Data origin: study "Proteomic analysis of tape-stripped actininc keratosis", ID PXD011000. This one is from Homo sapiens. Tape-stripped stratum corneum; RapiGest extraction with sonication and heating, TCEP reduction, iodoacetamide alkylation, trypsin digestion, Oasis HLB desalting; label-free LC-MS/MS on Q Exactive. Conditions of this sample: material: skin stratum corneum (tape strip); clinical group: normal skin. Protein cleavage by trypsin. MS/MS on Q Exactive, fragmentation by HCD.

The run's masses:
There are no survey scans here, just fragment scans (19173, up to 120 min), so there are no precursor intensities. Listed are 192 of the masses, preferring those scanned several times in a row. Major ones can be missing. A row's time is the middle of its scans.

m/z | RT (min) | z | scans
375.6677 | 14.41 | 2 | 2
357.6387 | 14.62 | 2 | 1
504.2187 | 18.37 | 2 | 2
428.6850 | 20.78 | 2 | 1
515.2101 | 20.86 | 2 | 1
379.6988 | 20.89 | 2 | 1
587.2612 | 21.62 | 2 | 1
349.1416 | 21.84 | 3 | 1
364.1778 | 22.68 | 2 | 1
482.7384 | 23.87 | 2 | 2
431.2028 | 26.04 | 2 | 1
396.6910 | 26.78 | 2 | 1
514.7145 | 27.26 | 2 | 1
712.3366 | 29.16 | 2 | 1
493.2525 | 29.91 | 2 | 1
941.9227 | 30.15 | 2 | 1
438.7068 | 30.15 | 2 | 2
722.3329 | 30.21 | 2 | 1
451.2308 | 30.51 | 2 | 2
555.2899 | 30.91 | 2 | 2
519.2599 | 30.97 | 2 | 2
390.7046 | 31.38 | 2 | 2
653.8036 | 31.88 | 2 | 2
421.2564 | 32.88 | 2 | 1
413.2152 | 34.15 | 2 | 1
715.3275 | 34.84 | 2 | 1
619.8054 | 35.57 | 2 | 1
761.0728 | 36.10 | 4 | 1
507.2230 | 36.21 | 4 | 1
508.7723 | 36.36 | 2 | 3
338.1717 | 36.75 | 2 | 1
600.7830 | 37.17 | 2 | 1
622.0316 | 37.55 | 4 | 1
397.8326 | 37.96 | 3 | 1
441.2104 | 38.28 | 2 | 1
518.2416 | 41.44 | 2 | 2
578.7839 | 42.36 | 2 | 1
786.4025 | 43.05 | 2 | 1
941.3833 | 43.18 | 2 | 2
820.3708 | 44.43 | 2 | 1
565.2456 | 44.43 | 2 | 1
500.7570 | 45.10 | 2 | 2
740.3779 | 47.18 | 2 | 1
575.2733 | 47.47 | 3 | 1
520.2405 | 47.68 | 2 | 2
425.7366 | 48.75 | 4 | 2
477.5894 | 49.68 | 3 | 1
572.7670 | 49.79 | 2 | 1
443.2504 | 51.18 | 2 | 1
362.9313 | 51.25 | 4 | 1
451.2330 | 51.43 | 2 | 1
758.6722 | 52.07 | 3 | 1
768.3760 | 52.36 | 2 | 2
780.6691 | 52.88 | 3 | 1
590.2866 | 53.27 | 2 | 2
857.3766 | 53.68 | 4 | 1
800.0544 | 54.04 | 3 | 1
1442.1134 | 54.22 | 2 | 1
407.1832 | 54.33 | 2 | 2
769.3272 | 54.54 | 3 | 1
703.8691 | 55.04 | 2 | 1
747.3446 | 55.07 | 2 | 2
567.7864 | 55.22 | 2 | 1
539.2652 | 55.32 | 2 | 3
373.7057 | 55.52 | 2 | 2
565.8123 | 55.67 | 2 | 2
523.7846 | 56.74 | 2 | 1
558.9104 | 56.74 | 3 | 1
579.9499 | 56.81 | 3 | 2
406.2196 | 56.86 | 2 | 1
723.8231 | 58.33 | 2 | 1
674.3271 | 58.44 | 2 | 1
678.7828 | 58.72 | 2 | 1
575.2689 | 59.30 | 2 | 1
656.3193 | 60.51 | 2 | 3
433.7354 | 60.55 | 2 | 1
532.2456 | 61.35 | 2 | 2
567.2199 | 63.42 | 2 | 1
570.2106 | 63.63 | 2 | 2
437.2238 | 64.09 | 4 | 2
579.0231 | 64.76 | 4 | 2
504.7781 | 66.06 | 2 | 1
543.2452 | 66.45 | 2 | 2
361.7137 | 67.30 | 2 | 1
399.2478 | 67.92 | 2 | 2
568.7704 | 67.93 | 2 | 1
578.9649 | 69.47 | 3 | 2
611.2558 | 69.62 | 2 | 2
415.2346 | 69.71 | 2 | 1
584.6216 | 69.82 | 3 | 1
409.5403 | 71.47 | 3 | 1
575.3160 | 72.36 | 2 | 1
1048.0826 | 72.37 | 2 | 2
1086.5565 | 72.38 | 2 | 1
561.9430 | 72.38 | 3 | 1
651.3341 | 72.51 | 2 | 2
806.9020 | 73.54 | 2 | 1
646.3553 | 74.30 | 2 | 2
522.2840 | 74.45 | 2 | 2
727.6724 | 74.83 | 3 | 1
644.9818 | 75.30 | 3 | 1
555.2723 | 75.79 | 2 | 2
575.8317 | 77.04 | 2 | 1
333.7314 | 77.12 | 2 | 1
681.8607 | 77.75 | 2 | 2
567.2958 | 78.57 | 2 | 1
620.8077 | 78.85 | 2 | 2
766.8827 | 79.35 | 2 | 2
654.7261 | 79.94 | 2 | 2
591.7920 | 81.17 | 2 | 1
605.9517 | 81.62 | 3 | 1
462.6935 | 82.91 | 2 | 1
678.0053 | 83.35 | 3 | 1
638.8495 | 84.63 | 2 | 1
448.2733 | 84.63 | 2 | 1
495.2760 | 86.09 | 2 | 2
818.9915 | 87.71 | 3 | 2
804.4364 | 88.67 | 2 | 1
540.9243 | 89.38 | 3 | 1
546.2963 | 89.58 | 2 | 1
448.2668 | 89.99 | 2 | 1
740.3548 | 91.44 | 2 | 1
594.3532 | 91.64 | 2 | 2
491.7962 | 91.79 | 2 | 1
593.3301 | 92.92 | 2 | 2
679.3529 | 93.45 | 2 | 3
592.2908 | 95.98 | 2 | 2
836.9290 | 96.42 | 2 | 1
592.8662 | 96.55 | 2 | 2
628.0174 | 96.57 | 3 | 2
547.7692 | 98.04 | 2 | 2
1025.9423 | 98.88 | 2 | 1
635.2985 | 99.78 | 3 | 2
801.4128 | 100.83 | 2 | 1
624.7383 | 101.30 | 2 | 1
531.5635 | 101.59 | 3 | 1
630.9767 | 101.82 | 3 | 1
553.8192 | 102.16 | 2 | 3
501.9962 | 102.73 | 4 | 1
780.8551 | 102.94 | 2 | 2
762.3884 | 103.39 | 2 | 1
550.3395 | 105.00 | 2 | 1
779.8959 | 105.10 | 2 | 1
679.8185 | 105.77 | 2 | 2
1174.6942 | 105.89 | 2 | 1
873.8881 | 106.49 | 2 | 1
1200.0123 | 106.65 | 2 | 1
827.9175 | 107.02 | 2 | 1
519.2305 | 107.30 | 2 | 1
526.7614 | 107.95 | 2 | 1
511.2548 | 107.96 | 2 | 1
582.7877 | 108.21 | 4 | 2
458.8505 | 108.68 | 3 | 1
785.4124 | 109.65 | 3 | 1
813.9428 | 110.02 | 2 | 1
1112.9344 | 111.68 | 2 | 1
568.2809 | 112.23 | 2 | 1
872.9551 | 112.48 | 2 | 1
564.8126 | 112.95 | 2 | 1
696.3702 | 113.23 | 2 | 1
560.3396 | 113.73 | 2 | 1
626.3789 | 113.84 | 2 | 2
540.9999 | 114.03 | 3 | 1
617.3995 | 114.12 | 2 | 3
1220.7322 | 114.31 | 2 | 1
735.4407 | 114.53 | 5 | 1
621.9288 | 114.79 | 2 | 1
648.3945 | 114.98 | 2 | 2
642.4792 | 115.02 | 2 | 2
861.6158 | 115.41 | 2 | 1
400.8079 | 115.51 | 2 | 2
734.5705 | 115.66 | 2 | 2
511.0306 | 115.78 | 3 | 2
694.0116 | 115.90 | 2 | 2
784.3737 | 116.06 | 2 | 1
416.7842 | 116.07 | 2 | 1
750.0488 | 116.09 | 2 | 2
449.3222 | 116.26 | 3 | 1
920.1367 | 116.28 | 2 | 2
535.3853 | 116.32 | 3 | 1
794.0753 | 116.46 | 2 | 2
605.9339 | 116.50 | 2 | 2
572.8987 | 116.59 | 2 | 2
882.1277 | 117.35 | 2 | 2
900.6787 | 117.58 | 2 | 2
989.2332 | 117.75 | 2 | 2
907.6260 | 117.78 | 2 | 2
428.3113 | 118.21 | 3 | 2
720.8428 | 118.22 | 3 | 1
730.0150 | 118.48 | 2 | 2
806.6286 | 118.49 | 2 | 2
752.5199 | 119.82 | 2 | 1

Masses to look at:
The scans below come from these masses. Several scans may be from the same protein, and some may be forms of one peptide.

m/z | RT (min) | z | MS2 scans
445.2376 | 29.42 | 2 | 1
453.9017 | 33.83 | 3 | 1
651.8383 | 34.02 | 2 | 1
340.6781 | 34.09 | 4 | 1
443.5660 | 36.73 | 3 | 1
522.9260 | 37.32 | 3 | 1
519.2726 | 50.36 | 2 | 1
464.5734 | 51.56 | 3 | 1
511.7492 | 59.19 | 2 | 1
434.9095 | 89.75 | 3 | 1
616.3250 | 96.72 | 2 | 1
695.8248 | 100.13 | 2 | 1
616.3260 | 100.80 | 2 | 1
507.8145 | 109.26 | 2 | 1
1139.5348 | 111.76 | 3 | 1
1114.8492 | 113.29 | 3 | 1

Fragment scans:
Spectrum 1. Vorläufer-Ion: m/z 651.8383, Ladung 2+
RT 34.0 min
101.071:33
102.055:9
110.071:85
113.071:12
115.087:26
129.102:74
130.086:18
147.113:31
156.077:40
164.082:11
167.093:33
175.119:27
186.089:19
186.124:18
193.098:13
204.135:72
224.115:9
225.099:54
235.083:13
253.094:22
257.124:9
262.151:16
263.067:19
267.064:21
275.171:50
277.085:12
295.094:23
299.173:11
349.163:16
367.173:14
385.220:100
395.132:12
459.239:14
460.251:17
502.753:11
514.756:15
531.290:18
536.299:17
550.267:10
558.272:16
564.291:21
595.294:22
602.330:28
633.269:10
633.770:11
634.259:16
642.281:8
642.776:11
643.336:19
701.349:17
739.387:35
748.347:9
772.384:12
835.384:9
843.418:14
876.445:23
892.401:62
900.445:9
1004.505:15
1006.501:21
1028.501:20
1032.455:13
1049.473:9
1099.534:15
Peak annotations: 147.113 [y1] | 204.135 [y2] | 275.171 [y3] | 460.251 [y5] | 531.290 [y6] | 602.330 [y7] | 739.387 [y8] | 876.445 [y9] | 1004.505 [y11] | 502.753 [y11^2] | 595.294 [y13^2] | 299.173 [b3] | 564.291 [b6] | 701.349 [b7] | 772.384 [b8] | 843.418 [b9] | 900.445 [b10] | 1028.501 [b11] | 514.756 [b11^2] | 1099.534 [b12] | 550.267 [b12^2] | 129.102 [y1-H2O] | 130.086 [y1-NH3] | 186.124 [y2-H2O] | 385.220 [y4-H2O] | 558.272 [y12-NH3^2] | 536.299 [a6] | 257.124 [internal QGA] | 101.071 [Imm-Q] | 110.071 [Imm-H]
Leading candidate: LGQGAHHAAGQAGK
Certainty: confident
Alternative assignments: -
Protein: Suprabasin (SBSN, Q6UWP8)

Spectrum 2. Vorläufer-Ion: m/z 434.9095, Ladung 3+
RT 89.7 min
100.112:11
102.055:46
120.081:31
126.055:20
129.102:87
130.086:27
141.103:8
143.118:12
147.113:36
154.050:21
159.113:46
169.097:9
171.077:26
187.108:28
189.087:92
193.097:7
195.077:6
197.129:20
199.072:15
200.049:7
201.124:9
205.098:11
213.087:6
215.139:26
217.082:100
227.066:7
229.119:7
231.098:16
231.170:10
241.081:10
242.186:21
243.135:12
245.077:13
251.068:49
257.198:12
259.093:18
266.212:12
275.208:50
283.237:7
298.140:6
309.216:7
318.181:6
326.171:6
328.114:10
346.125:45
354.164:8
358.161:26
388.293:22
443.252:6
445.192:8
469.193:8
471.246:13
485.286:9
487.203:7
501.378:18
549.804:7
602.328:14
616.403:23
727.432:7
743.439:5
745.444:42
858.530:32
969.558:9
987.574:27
Peak annotations: 147.113 [y1] | 275.208 [y2] | 388.293 [y3] | 501.378 [y4] | 616.403 [y5] | 745.444 [y6] | 858.530 [y7] | 987.574 [y8] | 602.328 [y10^2] | 187.108 [b2] | 445.192 [b4] | 129.102 [y1-H2O] | 130.086 [y1-NH3] | 257.198 [y2-H2O] | 727.432 [y6-H2O] | 969.558 [y8-H2O] | 485.286 [y8-H2O^2] | 549.804 [y9-H2O^2] | 169.097 [b2-H2O] | 298.140 [b3-H2O] | 159.113 [a2] | 328.114 [internal SEE-H2O] | 346.125 [internal SEE] | 358.161 [internal IED] | 471.246 [internal IEDI] | 487.203 [internal EIED] | 102.055 [Imm-E]
Leading candidate: VSEEIEDIIKK
Certainty: confident
Alternative assignments: -
Protein: Gamma-glutamylcyclotransferase (GGCT, O75223)

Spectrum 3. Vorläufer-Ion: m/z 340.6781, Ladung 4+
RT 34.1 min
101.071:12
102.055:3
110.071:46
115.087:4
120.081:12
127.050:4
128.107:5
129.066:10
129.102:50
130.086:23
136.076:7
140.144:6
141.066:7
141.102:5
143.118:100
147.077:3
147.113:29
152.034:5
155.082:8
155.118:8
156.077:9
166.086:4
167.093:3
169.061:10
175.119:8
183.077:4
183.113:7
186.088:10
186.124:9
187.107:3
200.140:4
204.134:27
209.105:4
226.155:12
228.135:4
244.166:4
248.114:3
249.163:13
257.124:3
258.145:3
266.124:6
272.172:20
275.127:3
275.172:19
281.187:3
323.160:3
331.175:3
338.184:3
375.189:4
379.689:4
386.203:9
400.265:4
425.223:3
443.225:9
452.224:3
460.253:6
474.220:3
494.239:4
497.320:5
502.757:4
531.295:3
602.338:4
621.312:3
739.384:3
Relative to scan 1, the neutral mass is about 57.02 Da heavier. Shared peaks include scan 1's y1, y2, y3, y5, y6, y8 and y11^2. Shifted by that mass: scan 1's b6 to 621.312.
Peak annotations: 147.113 [y1] | 204.134 [y2] | 275.172 [y3] | 460.253 [y5] | 531.295 [y6] | 739.384 [y8] | 502.757 [y11^2] | 228.135 [b2] | 621.312 [b6] | 379.689 [b7^2] | 129.102 [y1-H2O] | 130.086 [y1-NH3] | 186.124 [y2-H2O] | 187.107 [y2-NH3] | 258.145 [y3-NH3] | 386.203 [y4-NH3] | 443.225 [y5-NH3] | 494.239 [y11-NH3^2] | 338.184 [b3-H2O] | 143.118 [a1] | 200.140 [a2] | 129.066 [internal GA] | 186.088 [internal GQ] | 209.105 [internal AH] | 257.124 [internal QGA] | 266.124 [internal GAH] | 275.127 [internal HH] | 101.071 [Imm-Q] | 110.071 [Imm-H]
Leading candidate: (+57.02)-LGQGAHHAAGQAGK
Certainty: likely
Alternative assignments: -
Protein: Suprabasin (SBSN, Q6UWP8), if the peptide is right

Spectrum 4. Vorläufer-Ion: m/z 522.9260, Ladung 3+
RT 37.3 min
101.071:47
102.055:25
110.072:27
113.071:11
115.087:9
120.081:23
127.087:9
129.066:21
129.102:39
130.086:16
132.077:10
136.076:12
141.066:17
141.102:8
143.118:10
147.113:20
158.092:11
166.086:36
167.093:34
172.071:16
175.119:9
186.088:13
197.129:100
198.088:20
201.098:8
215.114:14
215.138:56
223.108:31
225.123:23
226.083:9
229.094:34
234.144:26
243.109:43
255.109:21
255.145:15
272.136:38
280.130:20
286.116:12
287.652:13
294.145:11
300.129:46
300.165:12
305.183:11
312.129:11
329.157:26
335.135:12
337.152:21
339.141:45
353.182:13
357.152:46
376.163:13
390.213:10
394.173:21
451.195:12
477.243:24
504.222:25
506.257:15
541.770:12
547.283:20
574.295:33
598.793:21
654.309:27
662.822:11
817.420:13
Peak annotations: 147.113 [y1] | 234.144 [y2] | 305.183 [y3] | 547.283 [y5] | 817.420 [y8] | 506.257 [y9^2] | 541.770 [y10^2] | 598.793 [y11^2] | 662.822 [y12^2] | 129.102 [y1-H2O] | 130.086 [y1-NH3] | 654.309 [y12-NH3^2] | 225.123 [b2-H2O] | 353.182 [b3-H2O] | 102.055 [a1] | 215.138 [a2] | 101.071 [Imm-Q] | 110.072 [Imm-H]
Leading candidate: ELQNAH(+57.02)NGVNQASK
Certainty: probable
Alternative assignments: -
Protein: Suprabasin (SBSN, Q6UWP8)

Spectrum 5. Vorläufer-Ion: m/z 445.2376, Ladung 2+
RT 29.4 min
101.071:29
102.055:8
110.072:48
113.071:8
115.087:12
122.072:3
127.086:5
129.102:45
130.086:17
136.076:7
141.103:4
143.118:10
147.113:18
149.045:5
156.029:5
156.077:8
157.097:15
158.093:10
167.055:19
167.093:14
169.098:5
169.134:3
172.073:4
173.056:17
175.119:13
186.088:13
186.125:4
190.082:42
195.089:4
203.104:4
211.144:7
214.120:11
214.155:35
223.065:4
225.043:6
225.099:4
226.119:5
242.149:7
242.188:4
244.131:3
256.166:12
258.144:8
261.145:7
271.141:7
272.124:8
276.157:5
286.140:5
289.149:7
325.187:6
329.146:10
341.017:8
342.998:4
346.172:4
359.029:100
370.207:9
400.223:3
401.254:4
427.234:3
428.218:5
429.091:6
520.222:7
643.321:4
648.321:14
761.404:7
Peak annotations: 147.113 [y1] | 276.157 [y2] | 520.222 [y4] | 648.321 [y5] | 761.404 [y6] | 242.149 [b2] | 129.102 [y1-H2O] | 130.086 [y1-NH3] | 258.144 [y2-H2O] | 101.071 [a1] | 214.155 [a2] | 102.055 [Imm-E]
Leading candidate: (+57.02)-ALKDEEK
Certainty: likely
Alternative assignments: -
Protein: Isoform 2 of Tropomyosin alpha-3 chain (TPM3, P06753-2) (or a close relative), if the peptide is right

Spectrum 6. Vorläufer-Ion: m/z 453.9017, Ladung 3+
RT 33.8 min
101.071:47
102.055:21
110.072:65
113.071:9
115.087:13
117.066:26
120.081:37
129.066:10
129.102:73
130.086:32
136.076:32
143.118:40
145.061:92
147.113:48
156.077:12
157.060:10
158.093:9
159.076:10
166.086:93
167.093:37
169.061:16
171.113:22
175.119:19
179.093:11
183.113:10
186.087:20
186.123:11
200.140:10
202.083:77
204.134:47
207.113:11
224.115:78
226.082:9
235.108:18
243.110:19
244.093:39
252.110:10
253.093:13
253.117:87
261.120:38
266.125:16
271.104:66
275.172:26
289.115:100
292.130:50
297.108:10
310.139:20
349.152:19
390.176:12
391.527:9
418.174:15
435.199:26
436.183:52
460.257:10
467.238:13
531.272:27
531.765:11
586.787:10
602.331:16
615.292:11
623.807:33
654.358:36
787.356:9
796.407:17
Against scan 1, the neutral mass is about 57.02 Da heavier. The peaks in common include that scan's y1, y2, y3, y5 and y7. Shifted by that mass, divided by the ion's charge: that scan's y8 to 796.407, y13^2 to 623.807.
Peak annotations: 147.113 [y1] | 204.134 [y2] | 275.172 [y3] | 460.257 [y5] | 602.331 [y7] | 796.407 [y8] | 467.238 [y9^2] | 623.807 [y13^2] | 171.113 [b2] | 129.102 [y1-H2O] | 130.086 [y1-NH3] | 186.123 [y2-H2O] | 586.787 [y12-NH3^2] | 615.292 [y13-NH3^2] | 143.118 [a2] | 243.110 [internal GQG] | 266.125 [internal GAH] | 101.071 [Imm-Q] | 110.072 [Imm-H]
Leading candidate: LGQGAHH(+57.02)AAGQAGK
Certainty: probable
Alternative assignments: -
Protein: Suprabasin (SBSN, Q6UWP8)

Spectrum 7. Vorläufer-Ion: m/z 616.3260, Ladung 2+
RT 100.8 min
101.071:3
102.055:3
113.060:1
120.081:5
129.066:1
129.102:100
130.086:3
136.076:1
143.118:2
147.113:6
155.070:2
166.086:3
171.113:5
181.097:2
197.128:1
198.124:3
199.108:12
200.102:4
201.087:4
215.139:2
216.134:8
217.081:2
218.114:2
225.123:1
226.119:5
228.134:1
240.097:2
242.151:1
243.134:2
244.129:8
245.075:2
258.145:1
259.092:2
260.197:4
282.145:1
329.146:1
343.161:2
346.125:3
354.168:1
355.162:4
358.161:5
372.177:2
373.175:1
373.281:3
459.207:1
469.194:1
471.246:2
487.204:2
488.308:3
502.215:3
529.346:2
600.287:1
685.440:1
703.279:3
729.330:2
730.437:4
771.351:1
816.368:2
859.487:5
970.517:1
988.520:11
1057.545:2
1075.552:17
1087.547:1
Peak annotations: 147.113 [y1] | 260.197 [y2] | 373.281 [y3] | 488.308 [y4] | 730.437 [y6] | 988.520 [y8] | 1075.552 [y9] | 244.129 [b2] | 373.175 [b3] | 502.215 [b4] | 130.086 [y1-NH3] | 970.517 [y8-H2O] | 1057.545 [y9-H2O] | 226.119 [b2-H2O] | 355.162 [b3-H2O] | 129.102 [a1] | 216.134 [a2] | 215.139 [internal EI-CO] | 217.081 [internal SE] | 225.123 [internal EI-H2O] | 243.134 [internal EI] | 245.075 [internal ED] | 259.092 [internal EE] | 346.125 [internal SEE] | 354.168 [internal EEI-H2O] | 358.161 [internal IED] | 372.177 [internal EEI] | 459.207 [internal SEEI] | 471.246 [internal IEDI] | 487.204 [internal EIED] | 102.055 [Imm-E]
Leading candidate: (+57.02)-VSEEIEDIIK
Certainty: probable
Alternative assignments: -
Protein: Gamma-glutamylcyclotransferase (GGCT, O75223)

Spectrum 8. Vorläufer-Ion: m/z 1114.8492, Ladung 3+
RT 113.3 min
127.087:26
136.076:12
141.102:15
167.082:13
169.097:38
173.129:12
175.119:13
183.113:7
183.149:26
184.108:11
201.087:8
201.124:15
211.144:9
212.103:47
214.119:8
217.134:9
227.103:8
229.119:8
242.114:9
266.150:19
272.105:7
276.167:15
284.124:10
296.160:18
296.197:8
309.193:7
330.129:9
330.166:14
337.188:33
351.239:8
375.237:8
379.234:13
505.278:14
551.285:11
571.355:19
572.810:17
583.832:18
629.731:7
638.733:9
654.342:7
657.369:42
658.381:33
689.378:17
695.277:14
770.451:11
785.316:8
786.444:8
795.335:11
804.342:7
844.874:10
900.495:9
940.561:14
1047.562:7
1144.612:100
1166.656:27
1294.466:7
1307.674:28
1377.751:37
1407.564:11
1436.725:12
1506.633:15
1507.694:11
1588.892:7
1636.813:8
Peak annotations: 175.119 [y1] | 276.167 [y2] | 375.237 [y3] | 571.355 [y5] | 658.381 [y6] | 786.444 [y7] | 900.495 [y8] | 1047.562 [y9] | 1144.612 [y10] | 572.810 [y10^2] | 1307.674 [y11] | 654.342 [y11^2] | 1436.725 [y12] | 1636.813 [y14] | 272.105 [b2] | 785.316 [b7] | 1294.466 [b11] | 1407.564 [b12] | 1506.633 [b13] | 804.342 [b14^2] | 638.733 [b11-H2O^2] | 695.277 [b12-H2O^2] | 795.335 [b14-H2O^2] | 844.874 [b15-H2O^2] | 296.197 [internal PVV] | 330.129 [internal EAE] | 330.166 [internal TVE] | 136.076 [Imm-Y]
Leading candidate: C(+39.99)KPEDTAC(+57.02)M(+15.99)TTLVTVEAEYPFNQSPVVTR
Certainty: likely
Alternative assignments: -
Protein: Secreted Ly-6/uPAR-related protein 1 (SLURP1, P55000), if the peptide is right

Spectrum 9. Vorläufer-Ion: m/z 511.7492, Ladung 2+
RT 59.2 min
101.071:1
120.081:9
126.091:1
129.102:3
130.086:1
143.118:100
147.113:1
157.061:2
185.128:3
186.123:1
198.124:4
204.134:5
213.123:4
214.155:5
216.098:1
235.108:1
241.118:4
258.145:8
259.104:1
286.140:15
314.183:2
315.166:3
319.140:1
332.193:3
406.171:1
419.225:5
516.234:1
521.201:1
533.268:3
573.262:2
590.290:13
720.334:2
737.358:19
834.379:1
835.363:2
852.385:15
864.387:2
Peak annotations: 147.113 [y1] | 204.134 [y2] | 332.193 [y3] | 419.225 [y4] | 533.268 [y5] | 590.290 [y6] | 737.358 [y7] | 852.385 [y8] | 286.140 [b2] | 129.102 [y1-H2O] | 130.086 [y1-NH3] | 186.123 [y2-H2O] | 314.183 [y3-H2O] | 315.166 [y3-NH3] | 573.262 [y6-NH3] | 720.334 [y7-NH3] | 834.379 [y8-H2O] | 835.363 [y8-NH3] | 143.118 [a1] | 258.145 [a2] | 216.098 [internal SQ] | 259.104 [internal GNS] | 319.140 [internal FGN] | 406.171 [internal FGNS] | 101.071 [Imm-Q] | 120.081 [Imm-F]
Leading candidate: (+57.02)-LDFGNSQGK
Certainty: probable
Alternative assignments: -
Protein: Gamma-glutamylcyclotransferase (GGCT, O75223)

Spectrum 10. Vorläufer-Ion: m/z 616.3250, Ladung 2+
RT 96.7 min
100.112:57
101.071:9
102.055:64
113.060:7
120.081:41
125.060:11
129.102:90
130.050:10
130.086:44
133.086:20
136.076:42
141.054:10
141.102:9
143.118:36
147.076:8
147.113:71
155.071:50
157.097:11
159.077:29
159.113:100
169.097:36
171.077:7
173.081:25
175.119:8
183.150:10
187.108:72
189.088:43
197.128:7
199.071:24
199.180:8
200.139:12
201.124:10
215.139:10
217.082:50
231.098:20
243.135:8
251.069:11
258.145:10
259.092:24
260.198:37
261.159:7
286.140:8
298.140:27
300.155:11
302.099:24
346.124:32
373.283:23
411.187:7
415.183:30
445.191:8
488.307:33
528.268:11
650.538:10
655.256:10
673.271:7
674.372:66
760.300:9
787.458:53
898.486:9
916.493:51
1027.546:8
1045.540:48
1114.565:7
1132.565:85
Same precursor as scan 7, but 4 min earlier. A modification may sit on another residue here, which would move the fragments between the two sites. Recurring here: scan 7's y1, y2, y3 and y4.
Peak annotations: 147.113 [y1] | 260.198 [y2] | 373.283 [y3] | 488.307 [y4] | 674.372 [y5] | 787.458 [y6] | 916.493 [y7] | 1045.540 [y8] | 1132.565 [y9] | 187.108 [b2] | 445.191 [b4] | 129.102 [y1-H2O] | 130.086 [y1-NH3] | 898.486 [y7-H2O] | 1027.546 [y8-H2O] | 1114.565 [y9-H2O] | 169.097 [b2-H2O] | 298.140 [b3-H2O] | 159.113 [a2] | 189.088 [internal SE-CO] | 199.071 [internal SE-H2O] | 215.139 [internal EI-CO] | 217.082 [internal SE] | 231.098 [internal EE-CO] | 243.135 [internal EI] | 259.092 [internal EE] | 300.155 [internal IE(+57.02)] | 302.099 [internal E(+57.02)D] | 346.124 [internal SEE] | 415.183 [internal IE(+57.02)D] | 528.268 [internal IE(+57.02)DI] | 102.055 [Imm-E]
Leading candidate: VSEEIE(+57.02)DIIK
Certainty: likely
Alternative assignments: -
Protein: Gamma-glutamylcyclotransferase (GGCT, O75223), if the peptide is right

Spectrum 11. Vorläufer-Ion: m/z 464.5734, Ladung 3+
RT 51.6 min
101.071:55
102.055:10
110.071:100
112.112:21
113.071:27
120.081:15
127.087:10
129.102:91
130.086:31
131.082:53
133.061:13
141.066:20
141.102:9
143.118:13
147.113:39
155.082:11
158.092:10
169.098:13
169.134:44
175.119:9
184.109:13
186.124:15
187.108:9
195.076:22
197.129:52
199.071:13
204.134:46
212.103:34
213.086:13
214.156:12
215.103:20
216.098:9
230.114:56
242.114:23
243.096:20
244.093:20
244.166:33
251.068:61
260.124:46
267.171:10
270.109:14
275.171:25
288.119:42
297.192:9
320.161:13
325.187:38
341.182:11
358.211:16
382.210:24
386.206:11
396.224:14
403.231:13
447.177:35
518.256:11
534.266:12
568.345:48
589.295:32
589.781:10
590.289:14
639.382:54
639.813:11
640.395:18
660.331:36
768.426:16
Peak annotations: 147.113 [y1] | 204.134 [y2] | 275.171 [y3] | 403.231 [y4] | 518.256 [y5] | 589.295 [y6] | 660.331 [y7] | 534.266 [y11^2] | 197.129 [b2] | 325.187 [b3] | 382.210 [b4] | 129.102 [y1-H2O] | 130.086 [y1-NH3] | 186.124 [y2-H2O] | 187.108 [y2-NH3] | 386.206 [y4-NH3] | 589.781 [y12-NH3^2] | 112.112 [a1] | 169.134 [a2] | 297.192 [a3] | 101.071 [Imm-Q] | 110.071 [Imm-H]
Leading candidate: (+26.02)-LGQGVNHAADQAGK
Certainty: probable
Alternative assignments: -
Protein: Suprabasin (SBSN, Q6UWP8)

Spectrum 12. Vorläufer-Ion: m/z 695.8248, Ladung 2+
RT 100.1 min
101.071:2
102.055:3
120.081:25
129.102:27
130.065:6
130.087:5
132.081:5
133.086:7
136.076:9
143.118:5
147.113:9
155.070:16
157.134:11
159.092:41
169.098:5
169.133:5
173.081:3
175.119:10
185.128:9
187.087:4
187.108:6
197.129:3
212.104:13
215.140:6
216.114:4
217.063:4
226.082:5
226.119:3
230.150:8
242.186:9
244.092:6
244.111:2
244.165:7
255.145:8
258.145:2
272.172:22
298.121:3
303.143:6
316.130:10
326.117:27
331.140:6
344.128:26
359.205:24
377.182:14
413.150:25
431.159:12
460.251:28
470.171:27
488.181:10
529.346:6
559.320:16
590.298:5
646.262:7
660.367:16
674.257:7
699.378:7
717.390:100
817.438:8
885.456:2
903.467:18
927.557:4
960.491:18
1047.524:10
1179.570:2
Peak annotations: 175.119 [y1] | 272.172 [y2] | 359.205 [y3] | 460.251 [y4] | 559.320 [y5] | 660.367 [y6] | 717.390 [y7] | 903.467 [y8] | 960.491 [y9] | 1047.524 [y10] | 344.128 [b3] | 431.159 [b4] | 488.181 [b5] | 674.257 [b6] | 255.145 [y2-NH3] | 699.378 [y7-H2O] | 885.456 [y8-H2O] | 326.117 [b3-H2O] | 413.150 [b4-H2O] | 470.171 [b5-H2O] | 217.063 [a2] | 316.130 [a3] | 646.262 [a6] | 169.098 [internal VS-H2O] | 187.108 [internal VS] | 216.114 [internal GW-CO] | 244.111 [internal GW] | 258.145 [internal GTV] | 331.140 [internal SGW] | 159.092 [Imm-W]
Leading candidate: C(+39.99)TVSGWGTVTSPR
Certainty: likely
Alternative assignments: -
Protein: Kallikrein-8 (KLK8, O60259), if the peptide is right

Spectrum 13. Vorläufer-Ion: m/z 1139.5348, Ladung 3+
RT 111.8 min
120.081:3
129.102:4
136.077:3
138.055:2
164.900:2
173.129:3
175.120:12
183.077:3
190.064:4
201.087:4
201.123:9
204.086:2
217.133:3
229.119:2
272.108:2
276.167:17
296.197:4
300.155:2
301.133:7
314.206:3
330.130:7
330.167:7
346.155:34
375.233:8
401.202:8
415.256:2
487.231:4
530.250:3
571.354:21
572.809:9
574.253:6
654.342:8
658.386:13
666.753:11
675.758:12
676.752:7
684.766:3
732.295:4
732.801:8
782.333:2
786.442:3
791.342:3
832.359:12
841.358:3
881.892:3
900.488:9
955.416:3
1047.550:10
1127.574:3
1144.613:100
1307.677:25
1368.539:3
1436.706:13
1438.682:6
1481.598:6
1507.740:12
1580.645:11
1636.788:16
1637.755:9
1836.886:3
Peak annotations: 175.120 [y1] | 276.167 [y2] | 375.233 [y3] | 571.354 [y5] | 658.386 [y6] | 786.442 [y7] | 900.488 [y8] | 1047.550 [y9] | 1144.613 [y10] | 572.809 [y10^2] | 1307.677 [y11] | 654.342 [y11^2] | 1436.706 [y12] | 1507.740 [y13] | 1636.788 [y14] | 1836.886 [y16] | 346.155 [b2] | 1368.539 [b11] | 684.766 [b11^2] | 1481.598 [b12] | 1580.645 [b13] | 841.358 [b14^2] | 955.416 [b16^2] | 1127.574 [y10-NH3] | 675.758 [b11-H2O^2] | 732.295 [b12-H2O^2] | 732.801 [b12-NH3^2] | 782.333 [b13-NH3^2] | 832.359 [b14-H2O^2] | 881.892 [b15-H2O^2] | 190.064 [a1] | 173.129 [internal VT-CO] | 183.077 [internal EA-H2O] | 201.087 [internal EA] | 201.123 [internal VT] | 229.119 [internal VE] | 296.197 [internal PVV] | 300.155 [internal VEA] | 314.206 [internal TLV] | 330.130 [internal EAE] | 330.167 [internal TVE] | 401.202 [internal TVEA] | 415.256 [internal TTLV] | 487.231 [internal PFNQ] | 120.081 [Imm-F] | 136.077 [Imm-Y]
Leading candidate: (+57.02)-C(+57.02)KPEDTAC(+57.02)M(+15.99)TTLVTVEAEYPFNQSPVVTR
Certainty: possible
Alternative assignments: -
Protein: Secreted Ly-6/uPAR-related protein 1 (SLURP1, P55000), if the peptide is right

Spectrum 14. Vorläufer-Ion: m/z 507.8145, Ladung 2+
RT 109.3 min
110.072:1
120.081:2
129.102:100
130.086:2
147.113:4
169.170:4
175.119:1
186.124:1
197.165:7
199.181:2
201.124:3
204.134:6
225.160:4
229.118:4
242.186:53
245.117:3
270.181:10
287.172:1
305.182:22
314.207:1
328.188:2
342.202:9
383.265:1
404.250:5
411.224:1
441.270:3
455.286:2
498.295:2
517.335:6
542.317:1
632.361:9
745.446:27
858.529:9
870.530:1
Peak annotations: 147.113 [y1] | 204.134 [y2] | 305.182 [y3] | 404.250 [y4] | 517.335 [y5] | 632.361 [y6] | 745.446 [y7] | 858.529 [y8] | 270.181 [b2] | 383.265 [b3] | 498.295 [b4] | 130.086 [y1-NH3] | 186.124 [y2-H2O] | 287.172 [y3-H2O] | 129.102 [a1] | 242.186 [a2] | 201.124 [internal VT] | 229.118 [internal ID] | 314.207 [internal LVT] | 328.188 [internal DLV] | 342.202 [internal LID] | 441.270 [internal IDLV] | 455.286 [internal LIDL]
Leading candidate: (+57.02)-VLIDLVTGK
Certainty: probable
Alternative assignments: -
Protein: Caspase recruitment domain-containing protein 18 (CARD18, P57730)

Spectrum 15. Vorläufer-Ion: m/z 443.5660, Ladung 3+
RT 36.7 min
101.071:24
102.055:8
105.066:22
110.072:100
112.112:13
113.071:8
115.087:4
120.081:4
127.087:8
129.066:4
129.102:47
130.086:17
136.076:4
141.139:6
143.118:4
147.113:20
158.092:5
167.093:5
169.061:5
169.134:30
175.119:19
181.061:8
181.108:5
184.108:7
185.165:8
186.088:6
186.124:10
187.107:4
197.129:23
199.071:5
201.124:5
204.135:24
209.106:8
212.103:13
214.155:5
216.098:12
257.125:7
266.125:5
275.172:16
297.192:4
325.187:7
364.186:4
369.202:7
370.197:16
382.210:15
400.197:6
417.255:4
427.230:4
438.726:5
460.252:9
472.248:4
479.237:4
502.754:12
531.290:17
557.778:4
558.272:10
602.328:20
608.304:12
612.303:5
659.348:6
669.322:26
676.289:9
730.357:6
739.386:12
Relative to scan 1, the neutral mass is about 26.01 Da heavier. Recurring here: that scan's y1, y2, y3, y5, y6, y7, y8 and y11^2. Moved by the same mass: that scan's b3 to 325.187.
Peak annotations: 147.113 [y1] | 204.135 [y2] | 275.172 [y3] | 460.252 [y5] | 531.290 [y6] | 602.328 [y7] | 739.386 [y8] | 370.197 [y8^2] | 438.726 [y9^2] | 502.754 [y11^2] | 197.129 [b2] | 325.187 [b3] | 382.210 [b4] | 364.186 [b7^2] | 129.102 [y1-H2O] | 130.086 [y1-NH3] | 186.124 [y2-H2O] | 187.107 [y2-NH3] | 558.272 [y12-NH3^2] | 112.112 [a1] | 169.134 [a2] | 297.192 [a3] | 129.066 [internal GA] | 158.092 [internal GQ-CO] | 186.088 [internal GQ] | 257.125 [internal QGA] | 266.125 [internal GAH] | 101.071 [Imm-Q] | 110.072 [Imm-H]
Leading candidate: (+26.02)-LGQGAHHAAGQAGK
Certainty: probable
Alternative assignments: -
Protein: Suprabasin (SBSN, Q6UWP8)

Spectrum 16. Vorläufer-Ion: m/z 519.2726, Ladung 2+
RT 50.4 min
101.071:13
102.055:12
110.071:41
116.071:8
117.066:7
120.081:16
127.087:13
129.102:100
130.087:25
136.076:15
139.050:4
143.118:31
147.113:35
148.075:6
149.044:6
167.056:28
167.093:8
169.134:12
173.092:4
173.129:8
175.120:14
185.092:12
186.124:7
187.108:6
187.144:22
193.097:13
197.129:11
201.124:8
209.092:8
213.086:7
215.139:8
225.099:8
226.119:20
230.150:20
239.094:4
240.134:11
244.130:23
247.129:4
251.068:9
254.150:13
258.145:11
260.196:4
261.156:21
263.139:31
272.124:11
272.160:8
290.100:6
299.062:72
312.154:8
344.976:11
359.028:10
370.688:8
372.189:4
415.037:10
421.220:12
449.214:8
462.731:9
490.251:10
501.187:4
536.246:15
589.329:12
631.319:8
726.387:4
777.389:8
Peak annotations: 147.113 [y1] | 261.156 [y2] | 589.329 [y5] | 726.387 [y6] | 197.129 [b2] | 312.154 [b3] | 449.214 [b4] | 536.246 [b5] | 777.389 [b7] | 129.102 [y1-H2O] | 130.087 [y1-NH3] | 244.130 [y2-NH3] | 372.189 [y3-NH3] | 631.319 [b6-H2O] | 169.134 [a2] | 421.220 [a4] | 101.071 [Imm-Q] | 110.071 [Imm-H]
Leading candidate: (+26.02)-LGDHSLQNK
Certainty: probable
Alternative assignments: -
Protein: Kallikrein-8 (KLK8, O60259)

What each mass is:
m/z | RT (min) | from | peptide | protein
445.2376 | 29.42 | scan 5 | (+57.02)-ALKDEEK (uncertain) | TPM3 (or a close relative), if the peptide is right
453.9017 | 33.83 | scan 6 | LGQGAHH(+57.02)AAGQAGK | SBSN
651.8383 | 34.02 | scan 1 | LGQGAHHAAGQAGK | SBSN
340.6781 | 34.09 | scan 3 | (+57.02)-LGQGAHHAAGQAGK (uncertain) | SBSN, if the peptide is right
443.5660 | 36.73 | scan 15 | (+26.02)-LGQGAHHAAGQAGK | SBSN
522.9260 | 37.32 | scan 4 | ELQNAH(+57.02)NGVNQASK | SBSN
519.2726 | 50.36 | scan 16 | (+26.02)-LGDHSLQNK | KLK8
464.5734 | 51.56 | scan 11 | (+26.02)-LGQGVNHAADQAGK | SBSN
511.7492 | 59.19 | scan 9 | (+57.02)-LDFGNSQGK | GGCT
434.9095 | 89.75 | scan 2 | VSEEIEDIIKK | GGCT
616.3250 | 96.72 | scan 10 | VSEEIE(+57.02)DIIK (uncertain) | GGCT, if the peptide is right
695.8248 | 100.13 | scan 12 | C(+39.99)TVSGWGTVTSPR (uncertain) | KLK8, if the peptide is right
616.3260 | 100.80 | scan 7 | (+57.02)-VSEEIEDIIK | GGCT
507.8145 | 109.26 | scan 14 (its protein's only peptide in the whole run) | (+57.02)-VLIDLVTGK | CARD18 (rests on one peptide)
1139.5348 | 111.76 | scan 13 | (+57.02)-C(+57.02)KPEDTAC(+57.02)M(+15.99)TTLVTVEAEYPFNQSPVVTR (uncertain) | SLURP1, if the peptide is right
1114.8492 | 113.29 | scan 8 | C(+39.99)KPEDTAC(+57.02)M(+15.99)TTLVTVEAEYPFNQSPVVTR (uncertain) | SLURP1, if the peptide is right

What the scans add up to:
- Scans 1, 4, 6, 11 and 15: 3 peptides of Suprabasin (SBSN, Q6UWP8). These scans cover residues 494-507 and 512-539 of its 590 residues. Scan 3 may belong here too.
- Scans 2, 7 and 9: 3 peptides of Gamma-glutamylcyclotransferase (GGCT, O75223). These scans cover residues 51-59 and 172-182 of its 188 residues. Scan 10 may belong here too.